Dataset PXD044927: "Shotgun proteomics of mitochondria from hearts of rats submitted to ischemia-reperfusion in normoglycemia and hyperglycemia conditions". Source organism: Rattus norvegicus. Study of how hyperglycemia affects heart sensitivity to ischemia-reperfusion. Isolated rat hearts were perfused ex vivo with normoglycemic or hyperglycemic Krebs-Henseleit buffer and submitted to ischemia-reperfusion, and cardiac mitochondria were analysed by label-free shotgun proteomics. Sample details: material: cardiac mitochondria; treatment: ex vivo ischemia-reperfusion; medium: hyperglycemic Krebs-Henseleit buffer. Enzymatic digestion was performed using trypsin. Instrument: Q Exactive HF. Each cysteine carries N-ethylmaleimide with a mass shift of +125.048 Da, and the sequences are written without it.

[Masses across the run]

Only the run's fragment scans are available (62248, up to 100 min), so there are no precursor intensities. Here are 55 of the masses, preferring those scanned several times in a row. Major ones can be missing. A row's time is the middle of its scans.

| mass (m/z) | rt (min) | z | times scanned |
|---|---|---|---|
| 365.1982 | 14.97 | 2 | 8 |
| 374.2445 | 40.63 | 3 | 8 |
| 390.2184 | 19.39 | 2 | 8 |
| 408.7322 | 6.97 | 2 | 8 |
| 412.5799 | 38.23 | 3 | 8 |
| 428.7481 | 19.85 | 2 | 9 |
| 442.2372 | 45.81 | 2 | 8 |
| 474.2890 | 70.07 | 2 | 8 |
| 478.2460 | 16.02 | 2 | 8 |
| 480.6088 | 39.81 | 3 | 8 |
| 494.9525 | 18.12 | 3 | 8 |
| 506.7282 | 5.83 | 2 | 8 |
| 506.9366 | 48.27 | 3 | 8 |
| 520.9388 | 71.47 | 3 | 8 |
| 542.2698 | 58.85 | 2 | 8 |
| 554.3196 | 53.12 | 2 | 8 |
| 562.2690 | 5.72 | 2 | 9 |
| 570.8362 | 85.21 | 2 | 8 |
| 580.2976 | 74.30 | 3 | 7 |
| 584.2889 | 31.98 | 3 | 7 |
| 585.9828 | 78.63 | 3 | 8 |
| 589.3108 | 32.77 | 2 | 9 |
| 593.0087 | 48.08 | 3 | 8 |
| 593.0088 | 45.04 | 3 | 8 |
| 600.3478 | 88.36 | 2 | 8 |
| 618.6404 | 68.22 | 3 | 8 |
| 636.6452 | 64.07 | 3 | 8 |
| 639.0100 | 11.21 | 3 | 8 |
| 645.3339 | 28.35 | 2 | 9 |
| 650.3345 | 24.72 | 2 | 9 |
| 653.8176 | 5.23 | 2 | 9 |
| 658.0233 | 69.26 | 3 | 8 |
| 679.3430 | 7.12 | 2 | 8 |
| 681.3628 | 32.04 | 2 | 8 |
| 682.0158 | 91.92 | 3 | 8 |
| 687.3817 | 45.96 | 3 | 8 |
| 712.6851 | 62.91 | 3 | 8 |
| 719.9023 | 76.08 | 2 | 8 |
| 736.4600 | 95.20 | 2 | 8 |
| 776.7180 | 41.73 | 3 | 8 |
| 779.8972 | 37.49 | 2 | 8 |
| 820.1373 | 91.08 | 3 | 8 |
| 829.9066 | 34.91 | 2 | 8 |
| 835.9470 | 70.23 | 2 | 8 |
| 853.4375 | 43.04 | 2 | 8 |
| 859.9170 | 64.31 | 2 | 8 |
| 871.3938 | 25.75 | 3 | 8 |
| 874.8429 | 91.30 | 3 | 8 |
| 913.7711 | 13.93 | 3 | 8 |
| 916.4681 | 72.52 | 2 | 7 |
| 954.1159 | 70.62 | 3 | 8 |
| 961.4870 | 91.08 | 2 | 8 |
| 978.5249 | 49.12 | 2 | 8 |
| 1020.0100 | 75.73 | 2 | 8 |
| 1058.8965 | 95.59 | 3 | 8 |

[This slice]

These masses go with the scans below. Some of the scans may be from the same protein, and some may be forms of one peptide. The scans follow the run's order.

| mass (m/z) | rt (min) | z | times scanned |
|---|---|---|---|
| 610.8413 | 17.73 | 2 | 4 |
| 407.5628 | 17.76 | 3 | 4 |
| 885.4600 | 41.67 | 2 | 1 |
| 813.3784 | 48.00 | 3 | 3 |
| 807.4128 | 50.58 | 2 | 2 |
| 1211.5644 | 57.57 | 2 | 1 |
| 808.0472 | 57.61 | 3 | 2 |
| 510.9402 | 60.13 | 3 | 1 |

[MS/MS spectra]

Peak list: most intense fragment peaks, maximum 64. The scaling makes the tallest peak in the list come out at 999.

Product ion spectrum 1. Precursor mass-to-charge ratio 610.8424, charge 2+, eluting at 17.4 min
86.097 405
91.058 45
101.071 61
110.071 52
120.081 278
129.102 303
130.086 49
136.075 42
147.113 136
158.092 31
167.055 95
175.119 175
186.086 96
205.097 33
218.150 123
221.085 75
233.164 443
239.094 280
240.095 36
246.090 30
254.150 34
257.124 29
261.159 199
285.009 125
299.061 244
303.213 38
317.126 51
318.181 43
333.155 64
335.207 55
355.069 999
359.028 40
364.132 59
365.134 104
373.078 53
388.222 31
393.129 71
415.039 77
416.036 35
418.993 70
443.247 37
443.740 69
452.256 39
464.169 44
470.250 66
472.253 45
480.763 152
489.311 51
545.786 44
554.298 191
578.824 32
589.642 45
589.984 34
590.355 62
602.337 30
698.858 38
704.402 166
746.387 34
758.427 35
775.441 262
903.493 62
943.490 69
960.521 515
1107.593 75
Proposed sequence: IFGQANTSVKR
Est. probability: 99%
Runners-up: none in contention
From: Long-chain-fatty-acid--CoA ligase 1 (Acsl1, P18163)
Peak assignments:
175.119,y(1)
303.213,y(2)
489.311,y(4)
590.355,y(5)
704.402,y(6)
775.441,y(7)
388.222,y(7)++
903.493,y(8)
452.256,y(8)++
960.521,y(9)
480.763,y(9)++
1107.593,y(10)
554.298,y(10)++
261.159,b(2)
318.181,b(3)
158.092,y(1)-NH3
443.247,y(8)-H2O++
443.740,y(8)-NH3++
943.490,y(9)-NH3
472.253,y(9)-NH3++
545.786,y(10)-NH3++
233.164,a(2)
186.086,internal-GQ
205.097,internal-FG
257.124,internal-GQA
333.155,internal-FGQ
86.097,imm(L/I)
101.071,imm(Q)
120.081,imm(F)

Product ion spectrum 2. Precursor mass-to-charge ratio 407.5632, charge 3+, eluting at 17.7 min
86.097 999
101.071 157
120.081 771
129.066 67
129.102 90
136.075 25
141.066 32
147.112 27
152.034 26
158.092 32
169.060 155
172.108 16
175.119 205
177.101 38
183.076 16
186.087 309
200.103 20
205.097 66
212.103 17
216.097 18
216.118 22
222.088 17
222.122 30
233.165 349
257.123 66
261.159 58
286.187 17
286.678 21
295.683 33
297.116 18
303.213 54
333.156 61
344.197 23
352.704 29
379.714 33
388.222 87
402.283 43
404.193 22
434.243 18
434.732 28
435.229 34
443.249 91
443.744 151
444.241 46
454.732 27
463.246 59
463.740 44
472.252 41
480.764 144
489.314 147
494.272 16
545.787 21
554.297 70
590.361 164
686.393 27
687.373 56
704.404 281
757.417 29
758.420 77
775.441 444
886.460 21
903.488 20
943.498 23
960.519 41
Same neutral mass as scan 1, at another charge and at about the same time. Shared peaks include scan 1's y(4), y(5), y(6), y(7), y(7)++, y(9), y(9)++ and y(10)++.
Proposed sequence: IFGQANTSVKR
Est. probability: 99%
Runners-up: none in contention
From: Long-chain-fatty-acid--CoA ligase 1 (Acsl1, P18163)
Peak assignments:
175.119,y(1)
303.213,y(2)
402.283,y(3)
489.314,y(4)
590.361,y(5)
295.683,y(5)++
704.404,y(6)
352.704,y(6)++
775.441,y(7)
388.222,y(7)++
960.519,y(9)
480.764,y(9)++
554.297,y(10)++
261.159,b(2)
158.092,y(1)-NH3
286.187,y(2)-NH3
286.678,y(5)-H2O++
686.393,y(6)-H2O
687.373,y(6)-NH3
758.420,y(7)-NH3
379.714,y(7)-NH3++
443.249,y(8)-H2O++
443.744,y(8)-NH3++
943.498,y(9)-NH3
472.252,y(9)-NH3++
545.787,y(10)-NH3++
233.165,a(2)
172.108,internal-QA-CO
177.101,internal-FG-CO
186.087,internal-GQ
200.103,internal-QA
205.097,internal-FG
216.097,internal-NT
257.123,internal-GQA
333.156,internal-FGQ
404.193,internal-FGQA
86.097,imm(L/I)
101.071,imm(Q)
120.081,imm(F)

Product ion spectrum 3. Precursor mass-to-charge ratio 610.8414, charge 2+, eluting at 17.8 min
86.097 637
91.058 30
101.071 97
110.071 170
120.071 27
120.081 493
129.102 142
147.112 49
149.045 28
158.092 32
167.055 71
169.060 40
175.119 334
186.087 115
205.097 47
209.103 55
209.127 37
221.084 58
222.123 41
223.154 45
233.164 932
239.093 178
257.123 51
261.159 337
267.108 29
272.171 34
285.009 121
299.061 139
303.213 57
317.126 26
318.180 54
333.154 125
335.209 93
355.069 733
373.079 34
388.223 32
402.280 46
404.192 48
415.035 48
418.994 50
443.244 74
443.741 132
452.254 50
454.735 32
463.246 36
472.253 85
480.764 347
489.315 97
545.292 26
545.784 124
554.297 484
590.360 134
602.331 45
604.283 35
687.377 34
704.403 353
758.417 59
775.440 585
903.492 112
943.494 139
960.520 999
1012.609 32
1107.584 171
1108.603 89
The same neutral mass as scan 2, in a different charge state and at about the same time. The peaks in common include scan 2's y(4), y(5), y(6), y(7), y(7)++, y(9), y(9)++ and y(10)++.
Proposed sequence: IFGQANTSVKR
Est. probability: 99%
Runners-up: none in contention
From: Long-chain-fatty-acid--CoA ligase 1 (Acsl1, P18163)
Peak assignments:
175.119,y(1)
303.213,y(2)
402.280,y(3)
489.315,y(4)
590.360,y(5)
704.403,y(6)
775.440,y(7)
388.223,y(7)++
903.492,y(8)
452.254,y(8)++
960.520,y(9)
480.764,y(9)++
1107.584,y(10)
554.297,y(10)++
261.159,b(2)
318.180,b(3)
158.092,y(1)-NH3
687.377,y(6)-NH3
758.417,y(7)-NH3
443.244,y(8)-H2O++
443.741,y(8)-NH3++
943.494,y(9)-NH3
472.253,y(9)-NH3++
545.292,y(10)-H2O++
545.784,y(10)-NH3++
233.164,a(2)
602.331,p-NH3++
186.087,internal-GQ
205.097,internal-FG
257.123,internal-GQA
333.154,internal-FGQ
404.192,internal-FGQA
86.097,imm(L/I)
101.071,imm(Q)
120.081,imm(F)

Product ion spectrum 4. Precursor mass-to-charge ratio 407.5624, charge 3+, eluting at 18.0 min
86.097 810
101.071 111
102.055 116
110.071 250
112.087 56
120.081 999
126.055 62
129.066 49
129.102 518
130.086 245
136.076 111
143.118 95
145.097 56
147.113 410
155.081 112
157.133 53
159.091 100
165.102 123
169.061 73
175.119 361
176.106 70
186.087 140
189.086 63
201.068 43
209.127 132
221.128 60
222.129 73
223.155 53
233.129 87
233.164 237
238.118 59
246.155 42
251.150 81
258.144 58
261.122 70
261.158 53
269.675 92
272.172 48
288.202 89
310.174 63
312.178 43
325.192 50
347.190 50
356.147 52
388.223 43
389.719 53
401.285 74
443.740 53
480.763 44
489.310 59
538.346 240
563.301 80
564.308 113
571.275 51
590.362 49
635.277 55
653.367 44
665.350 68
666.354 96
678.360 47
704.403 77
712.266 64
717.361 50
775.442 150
Same precursor as scan 2 and at about the same time. The peaks in common include that scan's b(2), y(1), y(4), y(5), y(6), y(7), y(7)++ and y(9)++.
Proposed sequence: IFGQANTSVKR
Est. probability: 99%
Runners-up: none in contention
From: Long-chain-fatty-acid--CoA ligase 1 (Acsl1, P18163)
Peak assignments:
175.119,y(1)
489.310,y(4)
590.362,y(5)
704.403,y(6)
775.442,y(7)
388.223,y(7)++
480.763,y(9)++
261.158,b(2)
443.740,y(8)-NH3++
233.164,a(2)
86.097,imm(L/I)
101.071,imm(Q)
112.087,imm(R-NH3)
120.081,imm(F)

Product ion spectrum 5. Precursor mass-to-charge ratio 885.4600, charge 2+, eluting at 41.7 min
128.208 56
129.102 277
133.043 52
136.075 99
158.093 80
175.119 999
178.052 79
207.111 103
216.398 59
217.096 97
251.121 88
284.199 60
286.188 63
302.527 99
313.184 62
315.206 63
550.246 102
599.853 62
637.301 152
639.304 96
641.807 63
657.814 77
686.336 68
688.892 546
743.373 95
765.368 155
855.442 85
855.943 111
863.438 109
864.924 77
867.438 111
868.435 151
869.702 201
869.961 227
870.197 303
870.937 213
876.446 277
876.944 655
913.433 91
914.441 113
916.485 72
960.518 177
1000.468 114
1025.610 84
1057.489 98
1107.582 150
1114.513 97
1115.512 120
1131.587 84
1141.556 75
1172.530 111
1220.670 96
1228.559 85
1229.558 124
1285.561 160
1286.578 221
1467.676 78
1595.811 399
Against scan 1, the neutral mass is about 549.24 Da heavier. The peaks in common include scan 1's y(1), y(9) and y(10).
Proposed sequence: MFDRIFGQANTSVKR
Est. probability: 90%
Runners-up: none in contention
From: Long-chain-fatty-acid--CoA ligase 1 (Acsl1, P18163)
Peak assignments:
175.119,y(1)
960.518,y(9)
1107.582,y(10)
1220.670,y(11)
688.892,y(12)++
550.246,b(4)
1467.676,b(13)
1595.811,b(14)
158.093,y(1)-NH3
286.188,y(2)-NH3
251.121,a(2)
876.446,p-H2O++
876.944,p-NH3++

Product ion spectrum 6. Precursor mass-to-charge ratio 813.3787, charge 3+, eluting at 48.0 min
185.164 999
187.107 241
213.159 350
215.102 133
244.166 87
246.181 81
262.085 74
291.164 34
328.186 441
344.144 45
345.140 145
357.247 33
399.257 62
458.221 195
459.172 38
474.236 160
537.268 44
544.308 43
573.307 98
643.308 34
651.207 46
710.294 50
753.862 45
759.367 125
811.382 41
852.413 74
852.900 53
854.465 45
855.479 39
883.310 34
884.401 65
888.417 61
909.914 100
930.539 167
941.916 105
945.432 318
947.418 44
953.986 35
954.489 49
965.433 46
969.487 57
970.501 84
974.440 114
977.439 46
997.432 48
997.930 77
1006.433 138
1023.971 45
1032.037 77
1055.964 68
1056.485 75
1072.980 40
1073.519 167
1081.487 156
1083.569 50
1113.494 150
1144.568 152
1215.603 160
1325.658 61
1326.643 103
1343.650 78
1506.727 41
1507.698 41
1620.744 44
Proposed sequence: LVDVEDM(+15.99)NYQAAKGEGEVCVK
Est. probability: 99%
Runners-up: none in contention
From: Long-chain-fatty-acid--CoA ligase 1 (Acsl1, P18163)
Peak assignments:
246.181,y(2)
474.236,y(3)
573.307,y(4)
759.367,y(6)
888.417,y(7)
945.432,y(8)
1073.519,y(9)
537.268,y(9)++
1144.568,y(10)
1215.603,y(11)
1343.650,y(12)
1506.727,y(13)
753.862,y(13)++
1620.744,y(14)
884.401,y(15)++
941.916,y(16)++
1006.433,y(17)++
1055.964,y(18)++
1113.494,y(19)++
213.159,b(2)
328.186,b(3)
1056.485,y(9)-NH3
1325.658,y(12)-H2O
1326.643,y(12)-NH3
909.914,y(16)-CH4SO++
997.432,y(17)-H2O++
997.930,y(17)-NH3++
1023.971,y(18)-CH4SO++
1081.487,y(19)-CH4SO++
974.440,b(18)-NH3++
185.164,a(2)
187.107,internal-VD-CO
215.102,internal-VD
262.085,internal-M(+15.99)N
344.144,internal-DVE
459.172,internal-DVED

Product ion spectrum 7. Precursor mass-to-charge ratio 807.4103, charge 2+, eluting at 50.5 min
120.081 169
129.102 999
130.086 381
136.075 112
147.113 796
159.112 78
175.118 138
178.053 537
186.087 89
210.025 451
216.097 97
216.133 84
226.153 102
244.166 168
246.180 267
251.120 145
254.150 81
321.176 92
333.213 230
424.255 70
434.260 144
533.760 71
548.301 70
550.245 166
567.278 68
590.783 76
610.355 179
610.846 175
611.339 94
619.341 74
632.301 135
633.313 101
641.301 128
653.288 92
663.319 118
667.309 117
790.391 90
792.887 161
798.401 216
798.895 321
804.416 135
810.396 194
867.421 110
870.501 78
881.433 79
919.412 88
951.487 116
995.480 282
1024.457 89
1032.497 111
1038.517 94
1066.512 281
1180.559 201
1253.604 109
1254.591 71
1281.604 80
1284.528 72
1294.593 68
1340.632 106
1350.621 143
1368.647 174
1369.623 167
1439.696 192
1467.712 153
Against scan 5, the neutral mass is about 156.10 Da lighter. Recurring here: that scan's b(4). Moved by the same mass, divided by the ion's charge: that scan's y(9) to 804.416 (y(8) here), y(10) to 951.487 (y(9) here), y(12)++ to 610.846 (y(11)++ here).
Proposed sequence: MFDRIFGQANTSVK
Est. probability: 99%
Runners-up: none in contention
From: Long-chain-fatty-acid--CoA ligase 1 (Acsl1, P18163)
Peak assignments:
147.113,y(1)
246.180,y(2)
333.213,y(3)
434.260,y(4)
548.301,y(5)
619.341,y(6)
804.416,y(8)
951.487,y(9)
610.846,y(11)++
550.245,b(4)
663.319,b(5)
810.396,b(6)
867.421,b(7)
995.480,b(8)
1066.512,b(9)
533.760,b(9)++
1180.559,b(10)
590.783,b(10)++
1281.604,b(11)
641.301,b(11)++
1368.647,b(12)
1467.712,b(13)
129.102,y(1)-H2O
130.086,y(1)-NH3
632.301,b(11)-H2O++
1350.621,b(12)-H2O
251.120,a(2)
1038.517,a(9)
1253.604,a(11)
798.401,p-H2O++
798.895,p-NH3++
186.087,internal-GQ
216.097,internal-NT
120.081,imm(F)

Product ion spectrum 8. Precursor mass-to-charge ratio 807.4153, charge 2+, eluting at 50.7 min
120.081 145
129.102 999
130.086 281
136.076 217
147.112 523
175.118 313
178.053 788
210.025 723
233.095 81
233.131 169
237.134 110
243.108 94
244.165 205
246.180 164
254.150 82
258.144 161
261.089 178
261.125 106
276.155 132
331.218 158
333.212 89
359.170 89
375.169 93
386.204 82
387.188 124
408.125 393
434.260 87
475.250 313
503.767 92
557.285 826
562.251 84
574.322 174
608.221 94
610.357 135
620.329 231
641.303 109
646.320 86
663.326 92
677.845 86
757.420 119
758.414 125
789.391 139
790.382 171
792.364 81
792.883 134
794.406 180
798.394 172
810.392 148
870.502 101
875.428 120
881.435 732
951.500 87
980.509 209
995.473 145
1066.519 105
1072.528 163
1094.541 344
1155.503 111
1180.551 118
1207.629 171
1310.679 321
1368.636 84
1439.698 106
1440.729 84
The same precursor as scan 7 and at about the same time. Shared peaks include scan 7's b(9), b(10), b(11)++, b(12), y(1), y(2), y(3) and y(4).
Proposed sequence: MFDRIFGQANTSVK
Est. probability: 90%
Runners-up: none in contention
From: Long-chain-fatty-acid--CoA ligase 1 (Acsl1, P18163)
Peak assignments:
147.112,y(1)
246.180,y(2)
333.212,y(3)
434.260,y(4)
663.326,b(5)
810.392,b(6)
995.473,b(8)
1066.519,b(9)
1180.551,b(10)
641.303,b(11)++
1368.636,b(12)
129.102,y(1)-H2O
130.086,y(1)-NH3
798.394,p-H2O++
120.081,imm(F)

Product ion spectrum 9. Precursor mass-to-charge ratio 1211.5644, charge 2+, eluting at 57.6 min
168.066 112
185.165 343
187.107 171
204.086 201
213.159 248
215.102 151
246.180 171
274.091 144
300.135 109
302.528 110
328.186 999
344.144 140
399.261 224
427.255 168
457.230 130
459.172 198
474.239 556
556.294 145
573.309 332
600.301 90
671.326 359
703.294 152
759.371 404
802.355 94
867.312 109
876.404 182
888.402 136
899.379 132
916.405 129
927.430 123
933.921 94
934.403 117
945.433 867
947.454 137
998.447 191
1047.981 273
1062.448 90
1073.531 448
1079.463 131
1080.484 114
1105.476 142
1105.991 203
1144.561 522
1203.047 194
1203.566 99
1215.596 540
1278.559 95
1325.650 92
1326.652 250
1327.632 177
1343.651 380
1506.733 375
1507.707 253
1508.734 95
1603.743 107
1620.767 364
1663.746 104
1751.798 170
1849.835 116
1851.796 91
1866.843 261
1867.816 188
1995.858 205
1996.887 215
Compared with scan 6, the neutral mass is about 16.00 Da lighter. Shared peaks include scan 6's y(7), y(8), y(9), y(10), y(11), y(12), y(13) and y(14). Shifted by that mass, divided by the ion's charge: that scan's y(15)++ to 876.404, y(16)++ to 933.921, y(17)++ to 998.447, y(18)++ to 1047.981, y(19)++ to 1105.476.
Proposed sequence: LVDVEDMNYQAAKGEGEVCVK
Est. probability: 99%
Runners-up: none in contention
From: Long-chain-fatty-acid--CoA ligase 1 (Acsl1, P18163)
Peak assignments:
246.180,y(2)
474.239,y(3)
573.309,y(4)
759.371,y(6)
888.402,y(7)
945.433,y(8)
1073.531,y(9)
1144.561,y(10)
1215.596,y(11)
1343.651,y(12)
1506.733,y(13)
1620.767,y(14)
1751.798,y(15)
876.404,y(15)++
1866.843,y(16)
933.921,y(16)++
1995.858,y(17)
998.447,y(17)++
1047.981,y(18)++
1105.476,y(19)++
213.159,b(2)
328.186,b(3)
427.255,b(4)
556.294,b(5)
671.326,b(6)
802.355,b(7)
916.405,b(8)
1079.463,b(9)
1278.559,b(11)
1663.746,b(15)
1849.835,b(17)
927.430,y(8)-H2O
1325.650,y(12)-H2O
1326.652,y(12)-NH3
1603.743,y(14)-NH3
899.379,b(8)-NH3
1062.448,b(9)-NH3
1080.484,b(19)-NH3++
185.165,a(2)
399.261,a(4)
1203.047,p-NH3++
187.107,internal-VD-CO
215.102,internal-VD
344.144,internal-DVE
459.172,internal-DVED

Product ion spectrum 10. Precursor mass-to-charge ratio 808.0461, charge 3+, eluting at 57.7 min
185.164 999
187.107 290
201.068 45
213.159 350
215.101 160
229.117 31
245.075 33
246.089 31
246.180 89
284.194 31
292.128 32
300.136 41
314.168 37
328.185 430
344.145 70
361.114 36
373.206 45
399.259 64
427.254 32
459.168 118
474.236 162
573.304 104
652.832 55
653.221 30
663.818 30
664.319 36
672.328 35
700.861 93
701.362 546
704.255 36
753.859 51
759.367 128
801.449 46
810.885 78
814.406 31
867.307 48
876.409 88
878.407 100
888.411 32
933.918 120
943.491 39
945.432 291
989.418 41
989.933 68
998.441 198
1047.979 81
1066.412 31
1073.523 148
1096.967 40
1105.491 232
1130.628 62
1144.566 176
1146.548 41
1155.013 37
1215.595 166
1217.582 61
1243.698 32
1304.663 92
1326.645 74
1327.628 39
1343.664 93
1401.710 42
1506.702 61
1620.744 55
Same neutral mass as scan 9, at another charge and at about the same time. Recurring here: scan 9's y(12), y(13), y(14), y(15)++, y(16)++, y(17)++, y(18)++ and y(19)++.
Proposed sequence: LVDVEDMNYQAAKGEGEVCVK
Est. probability: 99%
Runners-up: none in contention
From: Long-chain-fatty-acid--CoA ligase 1 (Acsl1, P18163)
Peak assignments:
246.180,y(2)
474.236,y(3)
573.304,y(4)
759.367,y(6)
888.411,y(7)
945.432,y(8)
1073.523,y(9)
1144.566,y(10)
1215.595,y(11)
1343.664,y(12)
672.328,y(12)++
1506.702,y(13)
753.859,y(13)++
1620.744,y(14)
810.885,y(14)++
876.409,y(15)++
933.918,y(16)++
998.441,y(17)++
1047.979,y(18)++
1105.491,y(19)++
1155.013,y(20)++
213.159,b(2)
328.185,b(3)
427.254,b(4)
1326.645,y(12)-NH3
663.818,y(12)-NH3++
989.933,y(17)-NH3++
1096.967,y(19)-NH3++
185.164,a(2)
399.259,a(4)
187.107,internal-VD-CO
215.101,internal-VD
229.117,internal-VE
245.075,internal-ED
246.089,internal-MN
292.128,internal-YQ
314.168,internal-VDV
344.145,internal-DVE
361.114,internal-DMN
459.168,internal-DVED
664.319,y(12)-NH3++ M+1

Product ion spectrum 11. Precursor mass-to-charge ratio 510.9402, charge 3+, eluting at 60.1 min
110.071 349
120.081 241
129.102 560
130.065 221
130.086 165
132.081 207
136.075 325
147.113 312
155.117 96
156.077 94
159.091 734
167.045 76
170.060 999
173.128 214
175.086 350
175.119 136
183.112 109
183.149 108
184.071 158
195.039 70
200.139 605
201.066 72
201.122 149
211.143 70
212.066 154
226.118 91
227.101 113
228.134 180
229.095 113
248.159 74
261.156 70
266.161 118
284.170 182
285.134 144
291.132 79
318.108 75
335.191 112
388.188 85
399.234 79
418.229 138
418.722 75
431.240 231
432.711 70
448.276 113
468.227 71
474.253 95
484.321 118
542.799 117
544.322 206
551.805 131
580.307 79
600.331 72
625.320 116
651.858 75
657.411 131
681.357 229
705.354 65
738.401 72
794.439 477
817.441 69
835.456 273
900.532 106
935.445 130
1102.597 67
Proposed sequence: NNSLW(+15.99)DKLIFHK
Est. probability: 90%
Runners-up: none in contention
From: Long-chain-fatty-acid--CoA ligase 1 (Acsl1, P18163)
Peak assignments:
147.113,y(1)
284.170,y(2)
431.240,y(3)
544.322,y(4)
657.411,y(5)
900.532,y(7)
1102.597,y(8)
551.805,y(8)++
651.858,y(10)++
229.095,b(2)
129.102,y(1)-H2O
130.086,y(1)-NH3
266.161,y(2)-H2O
542.799,y(8)-H2O++
212.066,b(2)-NH3
110.071,imm(H)
120.081,imm(F)
159.091,imm(W)

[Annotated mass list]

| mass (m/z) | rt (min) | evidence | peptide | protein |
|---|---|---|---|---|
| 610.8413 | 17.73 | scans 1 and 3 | IFGQANTSVKR | Acsl1 |
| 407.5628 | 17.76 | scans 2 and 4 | IFGQANTSVKR | Acsl1 |
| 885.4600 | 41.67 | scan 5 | MFDRIFGQANTSVKR | Acsl1 |
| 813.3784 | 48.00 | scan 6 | LVDVEDM(+15.99)NYQAAKGEGEVCVK | Acsl1 |
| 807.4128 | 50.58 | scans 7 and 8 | MFDRIFGQANTSVK | Acsl1 |
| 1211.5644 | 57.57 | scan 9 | LVDVEDMNYQAAKGEGEVCVK | Acsl1 |
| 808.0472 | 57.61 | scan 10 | LVDVEDMNYQAAKGEGEVCVK | Acsl1 |
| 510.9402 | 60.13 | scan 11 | NNSLW(+15.99)DKLIFHK | Acsl1 |

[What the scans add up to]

- Scans 1, 2, 3, 4, 5, 6, 7, 8, 9, 10 and 11: 5 peptides of Long-chain-fatty-acid--CoA ligase 1 (Acsl1, P18163). These scans cover residues 374-388, 409-420 and 492-512 of its 699 residues.